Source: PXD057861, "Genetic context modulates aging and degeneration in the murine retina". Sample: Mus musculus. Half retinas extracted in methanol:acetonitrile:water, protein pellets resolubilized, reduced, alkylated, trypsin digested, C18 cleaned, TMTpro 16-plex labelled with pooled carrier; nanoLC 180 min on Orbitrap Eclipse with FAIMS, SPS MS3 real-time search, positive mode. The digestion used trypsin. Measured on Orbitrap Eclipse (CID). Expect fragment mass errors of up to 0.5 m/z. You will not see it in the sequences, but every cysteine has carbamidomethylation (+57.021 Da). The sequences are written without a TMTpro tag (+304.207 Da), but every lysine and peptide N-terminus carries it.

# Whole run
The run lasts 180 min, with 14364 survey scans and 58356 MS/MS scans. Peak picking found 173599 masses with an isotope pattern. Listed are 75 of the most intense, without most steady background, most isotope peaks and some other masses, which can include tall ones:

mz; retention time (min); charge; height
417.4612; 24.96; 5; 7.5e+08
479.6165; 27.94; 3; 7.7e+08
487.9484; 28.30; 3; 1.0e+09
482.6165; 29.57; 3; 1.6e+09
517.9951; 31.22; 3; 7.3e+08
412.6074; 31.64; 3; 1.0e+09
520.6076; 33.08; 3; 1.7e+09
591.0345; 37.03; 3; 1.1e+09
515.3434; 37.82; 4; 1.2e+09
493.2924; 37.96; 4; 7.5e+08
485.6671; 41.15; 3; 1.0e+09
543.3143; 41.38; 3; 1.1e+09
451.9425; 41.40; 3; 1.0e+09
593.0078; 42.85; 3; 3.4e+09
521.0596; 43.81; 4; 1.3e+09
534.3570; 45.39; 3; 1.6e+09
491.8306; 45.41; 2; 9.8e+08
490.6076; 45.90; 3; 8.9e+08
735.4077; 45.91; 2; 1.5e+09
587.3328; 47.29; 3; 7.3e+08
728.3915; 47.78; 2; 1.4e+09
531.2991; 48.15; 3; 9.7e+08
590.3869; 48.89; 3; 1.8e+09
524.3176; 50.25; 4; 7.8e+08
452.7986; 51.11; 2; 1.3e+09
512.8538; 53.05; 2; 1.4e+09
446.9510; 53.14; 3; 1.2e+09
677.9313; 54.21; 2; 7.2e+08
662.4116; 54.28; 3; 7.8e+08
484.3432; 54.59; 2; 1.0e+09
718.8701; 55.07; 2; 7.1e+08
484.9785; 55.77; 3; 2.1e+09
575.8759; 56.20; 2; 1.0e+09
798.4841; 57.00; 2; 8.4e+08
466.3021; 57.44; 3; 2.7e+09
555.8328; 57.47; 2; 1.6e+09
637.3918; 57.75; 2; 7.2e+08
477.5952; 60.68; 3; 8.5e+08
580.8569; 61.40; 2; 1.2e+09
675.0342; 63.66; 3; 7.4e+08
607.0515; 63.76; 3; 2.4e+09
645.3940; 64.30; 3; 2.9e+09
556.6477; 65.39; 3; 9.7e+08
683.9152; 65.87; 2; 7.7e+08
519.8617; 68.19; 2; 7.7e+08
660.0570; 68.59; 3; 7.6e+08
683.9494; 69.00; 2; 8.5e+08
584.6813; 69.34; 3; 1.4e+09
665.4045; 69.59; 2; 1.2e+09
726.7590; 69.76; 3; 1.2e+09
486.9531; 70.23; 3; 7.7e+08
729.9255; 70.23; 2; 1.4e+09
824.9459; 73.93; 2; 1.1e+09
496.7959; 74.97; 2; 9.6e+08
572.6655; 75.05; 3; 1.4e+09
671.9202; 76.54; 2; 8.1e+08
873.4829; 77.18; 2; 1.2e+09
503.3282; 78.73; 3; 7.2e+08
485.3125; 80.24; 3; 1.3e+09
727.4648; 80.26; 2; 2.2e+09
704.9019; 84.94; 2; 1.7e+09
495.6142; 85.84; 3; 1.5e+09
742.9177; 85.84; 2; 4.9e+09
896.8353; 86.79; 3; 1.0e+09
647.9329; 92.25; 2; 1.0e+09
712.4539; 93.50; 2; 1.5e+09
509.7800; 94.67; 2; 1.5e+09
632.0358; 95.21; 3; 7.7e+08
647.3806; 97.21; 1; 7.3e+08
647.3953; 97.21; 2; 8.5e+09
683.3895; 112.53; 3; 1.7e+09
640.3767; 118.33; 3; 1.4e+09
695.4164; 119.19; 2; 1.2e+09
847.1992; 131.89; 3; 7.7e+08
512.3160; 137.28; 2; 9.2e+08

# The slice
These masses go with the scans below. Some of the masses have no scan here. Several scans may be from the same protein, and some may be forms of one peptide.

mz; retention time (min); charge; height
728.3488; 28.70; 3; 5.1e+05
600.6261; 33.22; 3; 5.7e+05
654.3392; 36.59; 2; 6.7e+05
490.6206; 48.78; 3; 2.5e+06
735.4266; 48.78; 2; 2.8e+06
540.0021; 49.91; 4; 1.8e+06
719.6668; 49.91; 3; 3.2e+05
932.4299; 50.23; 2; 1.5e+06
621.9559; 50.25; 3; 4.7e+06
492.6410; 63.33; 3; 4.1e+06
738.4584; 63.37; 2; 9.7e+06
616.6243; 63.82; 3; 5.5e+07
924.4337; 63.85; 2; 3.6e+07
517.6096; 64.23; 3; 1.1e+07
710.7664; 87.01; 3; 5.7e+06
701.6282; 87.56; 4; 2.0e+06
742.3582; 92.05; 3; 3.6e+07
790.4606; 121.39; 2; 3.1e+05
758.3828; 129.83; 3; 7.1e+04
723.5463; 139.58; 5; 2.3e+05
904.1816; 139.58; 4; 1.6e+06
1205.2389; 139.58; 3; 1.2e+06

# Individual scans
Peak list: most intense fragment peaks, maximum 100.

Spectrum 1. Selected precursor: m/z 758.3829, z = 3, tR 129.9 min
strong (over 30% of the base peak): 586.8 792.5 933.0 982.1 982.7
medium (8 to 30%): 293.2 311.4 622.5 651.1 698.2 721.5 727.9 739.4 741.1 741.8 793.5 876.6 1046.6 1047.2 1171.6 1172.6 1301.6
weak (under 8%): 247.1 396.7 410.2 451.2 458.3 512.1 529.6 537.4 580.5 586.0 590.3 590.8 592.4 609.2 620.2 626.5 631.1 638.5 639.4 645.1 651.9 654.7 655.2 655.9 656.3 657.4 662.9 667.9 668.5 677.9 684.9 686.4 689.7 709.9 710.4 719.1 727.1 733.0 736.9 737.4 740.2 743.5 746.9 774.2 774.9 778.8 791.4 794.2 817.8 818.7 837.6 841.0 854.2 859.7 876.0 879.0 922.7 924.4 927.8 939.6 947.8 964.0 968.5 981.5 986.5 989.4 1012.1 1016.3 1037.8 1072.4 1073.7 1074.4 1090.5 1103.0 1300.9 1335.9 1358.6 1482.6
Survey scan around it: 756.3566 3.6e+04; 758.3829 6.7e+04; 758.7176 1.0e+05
Ranked matches:
- VGEMAPPNAYTVTDLVEY (confidence 0.99)
Source protein: Dolichyl-diphosphooligosaccharide--protein glycosyltransferase 48 kDa subunit (Ddost, O54734)
Marked peaks:
  311.4 y2
  410.2 y3
  638.5 y5
  739.4 y6
  939.6 y8
  721.5 b4
  792.5 b5
  1171.6 b9
  586.8 b9^2
  933.0 b15^2
  982.1 b16^2
  1046.6 b17^2
  293.2 y2-18
  793.5 b5 isotope

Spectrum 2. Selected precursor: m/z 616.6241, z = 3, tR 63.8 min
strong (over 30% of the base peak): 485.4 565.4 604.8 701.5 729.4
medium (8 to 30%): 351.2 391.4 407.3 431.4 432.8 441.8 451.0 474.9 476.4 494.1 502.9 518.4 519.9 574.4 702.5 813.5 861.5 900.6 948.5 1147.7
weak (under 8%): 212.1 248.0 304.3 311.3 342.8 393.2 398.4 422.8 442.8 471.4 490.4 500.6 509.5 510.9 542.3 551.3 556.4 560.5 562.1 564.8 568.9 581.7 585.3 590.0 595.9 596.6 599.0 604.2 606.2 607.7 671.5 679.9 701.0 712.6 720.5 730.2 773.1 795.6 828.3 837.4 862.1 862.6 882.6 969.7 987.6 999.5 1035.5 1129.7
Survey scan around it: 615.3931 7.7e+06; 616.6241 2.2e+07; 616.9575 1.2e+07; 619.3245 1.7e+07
Ranked matches:
- MEFTSSCPNVSER (confidence 0.99)
Source protein: Beta-crystallin A1 (Cryba1, P02525)
Marked peaks:
  391.4 y3
  490.4 y4
  701.5 y6
  351.2 y6^2
  861.5 y7
  431.4 y7^2
  948.5 y8
  474.9 y8^2
  1035.5 y9
  518.4 y9^2
  568.9 y10^2
  565.4 b2
  712.6 b3
  813.5 b4
  407.3 b4^2
  900.6 b5
  451.0 b5^2
  987.6 b6
  1147.7 b7
  574.4 b7^2
  729.4 b10^2
  773.1 b11^2
  509.5 y9-18^2
  795.6 b4-18
  882.6 b5-18
  969.7 b6-18
  485.4 b6-18^2
  702.5 y6 isotope

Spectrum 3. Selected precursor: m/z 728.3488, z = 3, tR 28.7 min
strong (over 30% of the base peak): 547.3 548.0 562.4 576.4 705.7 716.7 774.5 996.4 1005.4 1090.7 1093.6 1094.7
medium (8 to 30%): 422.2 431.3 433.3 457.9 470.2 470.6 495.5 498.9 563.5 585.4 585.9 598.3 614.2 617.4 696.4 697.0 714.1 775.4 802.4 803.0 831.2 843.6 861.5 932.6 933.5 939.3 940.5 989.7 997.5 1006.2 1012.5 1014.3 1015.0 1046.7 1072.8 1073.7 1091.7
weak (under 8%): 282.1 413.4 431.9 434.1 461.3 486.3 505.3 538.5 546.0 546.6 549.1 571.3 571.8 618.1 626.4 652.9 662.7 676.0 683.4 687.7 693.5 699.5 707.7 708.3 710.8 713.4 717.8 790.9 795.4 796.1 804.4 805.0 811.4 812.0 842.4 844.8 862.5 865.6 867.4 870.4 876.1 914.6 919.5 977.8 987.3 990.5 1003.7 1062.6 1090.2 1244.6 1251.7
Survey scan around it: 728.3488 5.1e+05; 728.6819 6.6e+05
Ranked matches:
- QEPDSAGTPGPHEASQDR (confidence 0.99)
Source protein: Zinc finger protein castor homolog 1 (Casz1, Q9CWL2)
Marked peaks:
  505.3 y4
  576.4 y5
  498.9 y9^2
  1093.6 y10
  547.3 y10^2
  1251.7 y12
  626.4 y12^2
  705.7 y14^2
  811.4 y16^2
  876.1 y17^2
  433.3 b1
  562.4 b2
  774.5 b4
  861.5 b5
  431.3 b5^2
  932.6 b6
  989.7 b7
  495.5 b7^2
  1090.7 b8
  1244.6 b10
  1005.4 b17^2
  617.4 y12-18^2
  802.4 y16-18^2
  843.6 b5-18
  914.6 b6-18
  585.4 b9-18^2
  614.2 b10-18^2
  831.2 b14-18^2
  470.6 y14^3 or y8^2
  563.5 b2 isotope
  775.4 b4 isotope
  844.8 b5-18 isotope
  862.5 b5 isotope
  933.5 b6 isotope
  990.5 b7 isotope
  1091.7 b8 isotope
  1094.7 y10 isotope

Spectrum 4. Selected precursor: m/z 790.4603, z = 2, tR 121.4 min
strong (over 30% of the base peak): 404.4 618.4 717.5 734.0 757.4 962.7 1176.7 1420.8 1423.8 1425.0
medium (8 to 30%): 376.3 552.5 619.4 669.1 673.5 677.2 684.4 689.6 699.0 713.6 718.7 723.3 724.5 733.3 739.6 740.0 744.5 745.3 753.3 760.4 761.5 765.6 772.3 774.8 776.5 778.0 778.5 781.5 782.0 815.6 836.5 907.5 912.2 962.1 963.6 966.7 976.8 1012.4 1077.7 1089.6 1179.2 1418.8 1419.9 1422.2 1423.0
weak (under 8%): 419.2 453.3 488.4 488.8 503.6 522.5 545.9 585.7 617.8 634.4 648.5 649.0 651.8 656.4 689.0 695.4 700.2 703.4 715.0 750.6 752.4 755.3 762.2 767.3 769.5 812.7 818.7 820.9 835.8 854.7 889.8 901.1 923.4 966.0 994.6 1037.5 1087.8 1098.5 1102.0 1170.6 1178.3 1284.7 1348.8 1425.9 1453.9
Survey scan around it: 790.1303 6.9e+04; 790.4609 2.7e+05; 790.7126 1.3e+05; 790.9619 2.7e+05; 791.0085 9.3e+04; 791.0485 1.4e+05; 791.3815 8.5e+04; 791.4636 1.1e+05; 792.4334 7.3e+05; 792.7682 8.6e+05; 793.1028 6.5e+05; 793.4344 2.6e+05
Ranked matches:
- VVDFAASLANLR (confidence 0.99)
Source protein: AN1-type zinc finger protein 1 (Zfand1, Q8BFR6)
Marked peaks:
  673.5 y6
  744.5 y7
  815.6 y8
  962.7 y9
  1077.7 y10
  1176.7 y11
  404.4 b1
  503.6 b2
  618.4 b3
  765.6 b4
  836.5 b5
  907.5 b6
  994.6 b7
  656.4 y6-17
  376.3 a1
  781.5 precursor-18^2
  619.4 b3 isotope
  963.6 y9 isotope

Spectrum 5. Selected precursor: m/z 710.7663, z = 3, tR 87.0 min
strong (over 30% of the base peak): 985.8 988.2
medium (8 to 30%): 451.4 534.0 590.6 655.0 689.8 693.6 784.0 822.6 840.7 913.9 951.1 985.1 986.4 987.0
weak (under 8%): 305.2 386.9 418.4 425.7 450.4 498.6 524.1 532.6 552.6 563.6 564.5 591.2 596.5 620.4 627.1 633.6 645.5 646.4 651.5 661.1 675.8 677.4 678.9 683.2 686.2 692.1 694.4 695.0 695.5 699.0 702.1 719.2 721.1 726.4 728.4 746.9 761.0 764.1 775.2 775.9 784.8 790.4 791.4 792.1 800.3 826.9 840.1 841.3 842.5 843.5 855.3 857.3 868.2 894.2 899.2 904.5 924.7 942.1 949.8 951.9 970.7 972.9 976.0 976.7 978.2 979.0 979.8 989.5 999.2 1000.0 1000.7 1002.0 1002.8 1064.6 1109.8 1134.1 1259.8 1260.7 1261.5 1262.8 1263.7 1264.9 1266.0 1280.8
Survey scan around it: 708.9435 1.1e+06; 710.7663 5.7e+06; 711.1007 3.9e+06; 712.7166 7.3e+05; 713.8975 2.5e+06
Ranked matches:
- LKSEIEEELK (confidence 0.99)
Source protein: Bcl-2-like protein 13 (Bcl2l13, P59017)
Marked peaks:
  451.4 y1
  564.5 y2
  693.6 y3
  822.6 y4
  1064.6 y6
  1280.8 y8
  857.3 y9^2
  418.4 b1
  534.0 b4^2
  590.6 b5^2
  655.0 b6^2
  784.0 b8^2
  840.7 b9^2
  1262.8 y8-18
  1263.7 y8-18 isotope

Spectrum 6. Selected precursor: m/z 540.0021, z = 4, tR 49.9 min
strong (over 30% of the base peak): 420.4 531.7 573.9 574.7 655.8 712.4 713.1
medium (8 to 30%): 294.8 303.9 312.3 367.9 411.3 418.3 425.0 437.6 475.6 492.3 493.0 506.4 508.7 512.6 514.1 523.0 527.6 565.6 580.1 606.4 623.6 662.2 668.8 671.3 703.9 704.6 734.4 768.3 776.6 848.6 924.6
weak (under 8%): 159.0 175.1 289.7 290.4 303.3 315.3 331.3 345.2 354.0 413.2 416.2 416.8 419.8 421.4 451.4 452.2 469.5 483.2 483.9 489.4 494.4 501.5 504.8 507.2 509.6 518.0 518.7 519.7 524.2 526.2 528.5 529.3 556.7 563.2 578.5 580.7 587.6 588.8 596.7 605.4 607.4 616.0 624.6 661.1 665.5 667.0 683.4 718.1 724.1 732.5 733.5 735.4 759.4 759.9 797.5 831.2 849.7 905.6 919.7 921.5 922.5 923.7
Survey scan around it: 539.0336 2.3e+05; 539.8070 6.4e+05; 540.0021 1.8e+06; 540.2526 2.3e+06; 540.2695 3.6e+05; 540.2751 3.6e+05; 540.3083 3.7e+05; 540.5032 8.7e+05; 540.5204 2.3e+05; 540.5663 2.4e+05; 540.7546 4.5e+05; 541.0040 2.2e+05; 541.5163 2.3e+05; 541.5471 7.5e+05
Ranked matches:
- DWQNYYYHHQQDR (confidence 0.99)
Source protein: Heterogeneous nuclear ribonucleoprotein U-like protein 2 (Hnrnpul2, Q00PI9)
Marked peaks:
  418.3 y3
  683.4 y5
  492.3 y7^2
  573.9 y8^2
  655.8 y9^2
  437.6 y9^3
  712.4 y10^2
  475.6 y10^3
  776.6 y11^2
  420.4 b1
  606.4 b2
  303.9 b2^2
  734.4 b3
  367.9 b3^2
  848.6 b4
  425.0 b4^2
  623.6 b11^3
  421.4 b1 isotope
  607.4 b2 isotope
  735.4 b3 isotope
  849.7 b4 isotope

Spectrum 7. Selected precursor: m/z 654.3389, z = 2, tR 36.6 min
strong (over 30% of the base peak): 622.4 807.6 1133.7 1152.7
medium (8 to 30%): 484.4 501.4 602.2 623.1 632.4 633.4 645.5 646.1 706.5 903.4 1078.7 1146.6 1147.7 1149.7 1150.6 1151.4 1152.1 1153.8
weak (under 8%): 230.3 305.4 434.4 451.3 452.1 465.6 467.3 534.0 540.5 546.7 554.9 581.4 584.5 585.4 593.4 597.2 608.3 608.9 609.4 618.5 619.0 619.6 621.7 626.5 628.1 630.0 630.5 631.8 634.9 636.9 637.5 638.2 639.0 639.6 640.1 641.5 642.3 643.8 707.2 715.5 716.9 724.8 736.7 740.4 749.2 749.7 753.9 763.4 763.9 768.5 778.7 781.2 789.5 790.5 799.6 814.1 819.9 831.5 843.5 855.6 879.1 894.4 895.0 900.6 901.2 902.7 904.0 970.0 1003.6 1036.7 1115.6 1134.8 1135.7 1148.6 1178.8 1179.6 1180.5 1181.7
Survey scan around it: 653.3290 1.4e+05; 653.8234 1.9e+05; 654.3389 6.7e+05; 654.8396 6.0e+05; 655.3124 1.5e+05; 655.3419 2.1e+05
Ranked matches:
- CQLTPNDR (confidence 0.99)
Source protein: Integrin-linked kinase-associated serine/threonine phosphatase 2C (Ilkap, Q8R0F6)
Marked peaks:
  501.4 y4
  715.5 y6
  843.5 y7
  593.4 b2
  706.5 b3
  807.6 b4
  1133.7 b7
  484.4 y4-17
  585.4 y5-17
  789.5 b4-18
  1115.6 b7-18
  645.5 precursor-18^2
  1134.8 b7 isotope

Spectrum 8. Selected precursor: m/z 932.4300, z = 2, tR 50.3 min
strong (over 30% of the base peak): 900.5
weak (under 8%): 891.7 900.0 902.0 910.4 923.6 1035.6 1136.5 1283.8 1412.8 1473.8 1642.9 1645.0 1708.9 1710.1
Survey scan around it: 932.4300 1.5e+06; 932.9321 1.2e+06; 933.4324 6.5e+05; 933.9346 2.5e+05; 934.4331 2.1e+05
Ranked matches:
- M[+15.9949]EFTSSCPNVSER (confidence 0.90)
Source protein: Beta-crystallin A1 (Cryba1, P02525)
Marked peaks:
  1473.8 b10

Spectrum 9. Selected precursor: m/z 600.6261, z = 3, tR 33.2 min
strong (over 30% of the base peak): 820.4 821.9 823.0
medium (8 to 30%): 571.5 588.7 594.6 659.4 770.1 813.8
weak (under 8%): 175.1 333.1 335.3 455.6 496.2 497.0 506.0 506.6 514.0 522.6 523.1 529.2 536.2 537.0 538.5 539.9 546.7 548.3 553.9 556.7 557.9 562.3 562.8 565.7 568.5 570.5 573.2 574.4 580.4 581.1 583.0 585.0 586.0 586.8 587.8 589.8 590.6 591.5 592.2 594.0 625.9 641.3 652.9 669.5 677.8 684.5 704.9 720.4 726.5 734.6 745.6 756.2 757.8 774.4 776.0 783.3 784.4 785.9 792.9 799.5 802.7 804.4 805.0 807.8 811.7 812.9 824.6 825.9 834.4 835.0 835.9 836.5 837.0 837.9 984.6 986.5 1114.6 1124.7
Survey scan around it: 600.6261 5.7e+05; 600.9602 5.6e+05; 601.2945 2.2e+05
Ranked matches:
- SGGYGGSRDYYASR (confidence 0.99)
Source protein: Cold-inducible RNA-binding protein (Cirbp, P60824)
Marked peaks:
  496.2 y4
  659.4 y5
  774.4 y6
  669.5 b4
  726.5 b5
  514.0 b8^2
  571.5 b9^2
  652.9 b10^2
  734.6 b11^2
  770.1 b12^2
  813.8 b13^2
  594.6 precursor-18^3

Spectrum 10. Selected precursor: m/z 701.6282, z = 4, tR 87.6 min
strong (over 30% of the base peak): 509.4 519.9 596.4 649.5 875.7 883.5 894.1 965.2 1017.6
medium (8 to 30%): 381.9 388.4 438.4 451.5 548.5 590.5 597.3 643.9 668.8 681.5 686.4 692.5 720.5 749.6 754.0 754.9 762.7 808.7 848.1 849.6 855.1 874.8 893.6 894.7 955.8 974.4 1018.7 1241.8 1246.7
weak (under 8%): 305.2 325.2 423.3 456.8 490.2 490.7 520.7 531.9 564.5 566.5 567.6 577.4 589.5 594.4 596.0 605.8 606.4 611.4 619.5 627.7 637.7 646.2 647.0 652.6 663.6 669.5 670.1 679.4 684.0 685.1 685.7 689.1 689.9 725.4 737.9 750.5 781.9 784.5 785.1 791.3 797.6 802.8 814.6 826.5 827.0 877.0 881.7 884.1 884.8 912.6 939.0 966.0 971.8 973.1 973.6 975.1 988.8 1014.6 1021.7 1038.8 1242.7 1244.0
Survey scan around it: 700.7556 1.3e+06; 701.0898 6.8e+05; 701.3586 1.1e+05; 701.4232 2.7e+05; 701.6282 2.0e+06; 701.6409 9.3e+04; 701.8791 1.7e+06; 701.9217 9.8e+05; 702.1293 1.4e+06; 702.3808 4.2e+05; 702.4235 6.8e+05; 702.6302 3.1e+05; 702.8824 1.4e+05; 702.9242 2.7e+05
Ranked matches:
- LCALLYGDSGKPAEGGGSVTSR (confidence 0.99)
Source protein: Glutamate decarboxylase 2 (Gad2, P48320)
Marked peaks:
  606.4 y6
  720.5 y8
  849.6 y9
  1017.6 y11
  509.4 y11^2
  754.0 y13^2
  797.6 y14^2
  855.1 y15^2
  883.5 y16^2
  965.2 y17^2
  643.9 y17^3
  681.5 y18^3
  649.5 b3
  762.7 b4
  381.9 b4^2
  875.7 b5
  438.4 b5^2
  1038.8 b6
  548.5 b7^2
  894.1 b11^2
  874.8 y16-18^2
  1018.7 y11 isotope

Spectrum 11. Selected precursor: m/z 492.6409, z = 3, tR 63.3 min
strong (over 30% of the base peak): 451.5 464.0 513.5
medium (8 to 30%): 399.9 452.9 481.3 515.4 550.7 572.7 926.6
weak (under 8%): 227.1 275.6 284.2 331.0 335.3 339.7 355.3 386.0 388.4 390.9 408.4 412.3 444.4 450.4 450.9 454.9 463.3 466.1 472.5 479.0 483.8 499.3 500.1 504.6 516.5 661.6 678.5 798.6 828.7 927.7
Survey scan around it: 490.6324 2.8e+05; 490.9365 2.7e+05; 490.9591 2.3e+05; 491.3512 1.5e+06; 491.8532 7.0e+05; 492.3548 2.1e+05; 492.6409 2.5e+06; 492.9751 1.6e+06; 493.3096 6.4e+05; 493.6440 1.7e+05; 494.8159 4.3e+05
Ranked matches:
- PIGPEQVK (confidence 0.99)
Source protein: Monocarboxylate transporter 1 (Slc16a1, P53986)
Marked peaks:
  451.5 y1
  550.7 y2
  678.5 y3
  452.9 y5^2
  481.3 y6^2
  515.4 b2
  572.7 b3
  335.3 b4^2
  798.6 b5
  399.9 b5^2
  926.6 b6
  464.0 b6^2
  513.5 b7^2
  472.5 y6-18^2
  454.9 b6-18^2
  516.5 b2 isotope
  927.7 b6 isotope

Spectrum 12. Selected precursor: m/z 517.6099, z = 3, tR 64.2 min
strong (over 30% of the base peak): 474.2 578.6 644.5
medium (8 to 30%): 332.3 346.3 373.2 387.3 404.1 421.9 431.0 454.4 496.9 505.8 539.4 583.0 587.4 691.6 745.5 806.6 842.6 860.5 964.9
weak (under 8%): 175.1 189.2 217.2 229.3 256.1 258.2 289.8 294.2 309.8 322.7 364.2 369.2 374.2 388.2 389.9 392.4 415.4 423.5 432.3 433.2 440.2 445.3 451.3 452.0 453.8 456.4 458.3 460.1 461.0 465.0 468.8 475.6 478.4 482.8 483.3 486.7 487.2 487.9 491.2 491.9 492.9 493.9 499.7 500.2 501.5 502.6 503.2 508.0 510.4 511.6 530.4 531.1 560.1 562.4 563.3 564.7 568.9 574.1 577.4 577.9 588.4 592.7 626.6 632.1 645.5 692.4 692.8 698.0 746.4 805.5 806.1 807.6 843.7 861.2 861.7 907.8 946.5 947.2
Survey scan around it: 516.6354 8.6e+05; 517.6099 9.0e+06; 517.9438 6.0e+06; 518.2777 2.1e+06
Ranked matches:
- EQEWSLAVER (confidence 0.80)
- another sequence or form (confidence 0.20)
Source protein: Inositol polyphosphate 5-phosphatase OCRL (Ocrl, Q6NVF0), if the peptide is right
Marked peaks:
  474.2 y4
  587.4 y5
  294.2 y5^2
  860.5 y7
  431.0 y7^2
  562.4 b2
  691.6 b3
  346.3 b3^2
  482.8 b5^2
  539.4 b6^2
  421.9 y7-18^2
  563.3 b2 isotope
  588.4 y5 isotope
  692.4 b3 isotope

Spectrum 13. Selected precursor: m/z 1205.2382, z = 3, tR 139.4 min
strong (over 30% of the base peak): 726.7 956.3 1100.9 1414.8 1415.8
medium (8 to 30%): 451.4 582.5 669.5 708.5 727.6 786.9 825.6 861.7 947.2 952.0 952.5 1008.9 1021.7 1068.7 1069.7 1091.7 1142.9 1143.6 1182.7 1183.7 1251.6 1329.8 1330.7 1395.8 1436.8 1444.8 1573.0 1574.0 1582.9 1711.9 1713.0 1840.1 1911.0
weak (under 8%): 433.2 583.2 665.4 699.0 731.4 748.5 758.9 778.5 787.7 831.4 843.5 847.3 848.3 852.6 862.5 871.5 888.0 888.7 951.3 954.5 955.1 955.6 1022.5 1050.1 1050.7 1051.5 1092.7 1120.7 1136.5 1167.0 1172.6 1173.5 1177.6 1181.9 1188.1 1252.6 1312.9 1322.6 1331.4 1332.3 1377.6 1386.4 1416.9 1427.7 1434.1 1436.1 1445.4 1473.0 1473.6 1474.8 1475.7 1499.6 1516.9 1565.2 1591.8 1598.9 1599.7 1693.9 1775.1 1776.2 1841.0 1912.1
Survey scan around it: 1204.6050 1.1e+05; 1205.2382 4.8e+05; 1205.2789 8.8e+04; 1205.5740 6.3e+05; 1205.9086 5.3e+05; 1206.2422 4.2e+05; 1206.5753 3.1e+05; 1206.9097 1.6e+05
Ranked matches:
- QWEICDDYPSLQAMGWFNNEVGSMK (confidence 0.99)
Source protein: Beta-crystallin A1 (Cryba1, P02525)
Marked peaks:
  451.4 y1
  582.5 y2
  669.5 y3
  726.7 y4
  825.6 y5
  1068.7 y7
  1182.7 y8
  1329.8 y9
  1573.0 y11
  852.6 y12^2
  1775.1 y13
  952.0 y14^2
  1008.9 y15^2
  1100.9 y17^2
  748.5 b3
  861.7 b4
  1021.7 b5
  1136.5 b6
  1251.6 b7
  1414.8 b8
  1598.9 b10
  1711.9 b11
  1840.1 b12
  1911.0 b13
  956.3 b13^2
  1050.1 b15^2
  1444.8 b21^2
  1516.9 b23^2
  708.5 y4-18
  1091.7 y17-18^2
  1693.9 b11-18
  947.2 b13-18^2
  727.6 y4 isotope
  862.5 b4 isotope
  1022.5 b5 isotope
  1183.7 y8 isotope
  1252.6 b7 isotope
  1415.8 b8 isotope
  1599.7 b10 isotope
  1713.0 b11 isotope
  1776.2 y13 isotope
  1841.0 b12 isotope
  1912.1 b13 isotope

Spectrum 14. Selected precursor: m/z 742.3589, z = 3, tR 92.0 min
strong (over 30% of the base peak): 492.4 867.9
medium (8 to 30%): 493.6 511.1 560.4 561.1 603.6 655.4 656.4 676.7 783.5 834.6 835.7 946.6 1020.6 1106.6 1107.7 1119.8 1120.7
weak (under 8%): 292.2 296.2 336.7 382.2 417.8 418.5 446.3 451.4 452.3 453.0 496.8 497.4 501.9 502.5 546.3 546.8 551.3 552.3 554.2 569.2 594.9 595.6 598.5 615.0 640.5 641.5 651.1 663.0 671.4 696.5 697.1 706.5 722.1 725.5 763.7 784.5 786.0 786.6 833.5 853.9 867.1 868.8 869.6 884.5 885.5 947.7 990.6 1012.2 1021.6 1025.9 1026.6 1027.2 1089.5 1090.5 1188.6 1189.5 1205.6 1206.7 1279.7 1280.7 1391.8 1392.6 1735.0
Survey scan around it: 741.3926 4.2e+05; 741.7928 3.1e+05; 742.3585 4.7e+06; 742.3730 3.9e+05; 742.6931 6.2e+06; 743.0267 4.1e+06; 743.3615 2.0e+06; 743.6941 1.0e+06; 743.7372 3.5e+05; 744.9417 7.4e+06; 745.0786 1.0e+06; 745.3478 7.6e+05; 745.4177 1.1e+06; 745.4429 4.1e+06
Ranked matches:
- IQCGAWVCYQYPGYR (confidence 0.99)
Source protein: Beta-crystallin A1 (Cryba1, P02525)
Marked peaks:
  492.4 y4
  655.4 y5
  783.5 y6
  946.6 y7
  1106.6 y8
  554.2 y8^2
  1205.6 y9
  603.6 y9^2
  1391.8 y10
  696.5 y10^2
  418.5 b1
  706.5 b3
  834.6 b5
  417.8 b5^2
  1020.6 b6
  511.1 b6^2
  1119.8 b7
  560.4 b7^2
  1279.7 b8
  640.5 b8^2
  722.1 b9^2
  786.0 b10^2
  867.9 b11^2
  656.4 y5 isotope
  784.5 y6 isotope
  835.7 b5 isotope
  947.7 y7 isotope
  1021.6 b6 isotope
  1120.7 b7 isotope
  1206.7 y9 isotope

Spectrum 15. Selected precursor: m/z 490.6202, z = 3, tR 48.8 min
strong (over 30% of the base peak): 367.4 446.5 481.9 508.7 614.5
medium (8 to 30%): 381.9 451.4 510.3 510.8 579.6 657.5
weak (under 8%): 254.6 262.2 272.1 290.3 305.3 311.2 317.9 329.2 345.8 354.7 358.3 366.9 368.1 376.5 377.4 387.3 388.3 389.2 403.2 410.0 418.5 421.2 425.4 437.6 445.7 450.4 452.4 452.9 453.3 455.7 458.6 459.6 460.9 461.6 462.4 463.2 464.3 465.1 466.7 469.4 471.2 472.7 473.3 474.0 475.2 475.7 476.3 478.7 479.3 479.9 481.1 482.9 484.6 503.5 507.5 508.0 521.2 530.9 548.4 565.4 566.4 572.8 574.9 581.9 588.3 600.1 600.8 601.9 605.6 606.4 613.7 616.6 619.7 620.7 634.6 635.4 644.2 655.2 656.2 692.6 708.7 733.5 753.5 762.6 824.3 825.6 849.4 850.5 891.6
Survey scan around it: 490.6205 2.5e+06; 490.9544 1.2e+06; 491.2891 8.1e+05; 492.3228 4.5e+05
Ranked matches:
- ESLQEAGK (confidence 0.99)
Source protein: Monocarboxylate transporter 1 (Slc16a1, P53986)
Marked peaks:
  451.4 y1
  508.7 y2
  579.6 y3
  708.7 y4
  634.6 b3
  762.6 b4
  381.9 b4^2
  446.5 b5^2
  481.9 b6^2
  452.4 y1 isotope
  635.4 b3 isotope

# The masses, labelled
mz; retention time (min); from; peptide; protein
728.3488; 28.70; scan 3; QEPDSAGTPGPHEASQDR; Casz1
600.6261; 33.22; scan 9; SGGYGGSRDYYASR; Cirbp
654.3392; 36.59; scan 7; CQLTPNDR; Ilkap
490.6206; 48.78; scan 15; ESLQEAGK; Slc16a1
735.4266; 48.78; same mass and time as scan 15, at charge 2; ESLQEAGK; Slc16a1
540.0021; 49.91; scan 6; DWQNYYYHHQQDR; Hnrnpul2
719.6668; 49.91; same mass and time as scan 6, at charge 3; DWQNYYYHHQQDR; Hnrnpul2
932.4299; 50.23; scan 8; M[+15.9949]EFTSSCPNVSER; Cryba1
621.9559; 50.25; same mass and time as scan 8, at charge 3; M[+15.9949]EFTSSCPNVSER; Cryba1
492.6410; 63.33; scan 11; PIGPEQVK; Slc16a1
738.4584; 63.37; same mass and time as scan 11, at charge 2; PIGPEQVK; Slc16a1
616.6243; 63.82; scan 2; MEFTSSCPNVSER; Cryba1
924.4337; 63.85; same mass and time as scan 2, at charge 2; MEFTSSCPNVSER; Cryba1
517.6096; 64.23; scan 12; EQEWSLAVER (uncertain); Ocrl, if the peptide is right
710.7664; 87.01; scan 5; LKSEIEEELK; Bcl2l13
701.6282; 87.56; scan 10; LCALLYGDSGKPAEGGGSVTSR; Gad2
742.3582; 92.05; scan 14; IQCGAWVCYQYPGYR; Cryba1
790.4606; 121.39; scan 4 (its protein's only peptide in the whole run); VVDFAASLANLR; Zfand1 (rests on one peptide)
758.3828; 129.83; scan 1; VGEMAPPNAYTVTDLVEY; Ddost
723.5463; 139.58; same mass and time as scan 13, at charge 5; QWEICDDYPSLQAMGWFNNEVGSMK; Cryba1
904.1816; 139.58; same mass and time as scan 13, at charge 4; QWEICDDYPSLQAMGWFNNEVGSMK; Cryba1
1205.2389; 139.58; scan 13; QWEICDDYPSLQAMGWFNNEVGSMK; Cryba1

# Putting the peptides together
- Scans 2, 8, 13 and 14: 3 peptides of Beta-crystallin A1 (Cryba1, P02525). These scans cover residues 29-41 and 121-160 of its 198 residues.
- Scans 11 and 15: 2 peptides of Monocarboxylate transporter 1 (Slc16a1, P53986). These scans cover residues 197-204 and 212-219 of its 493 residues.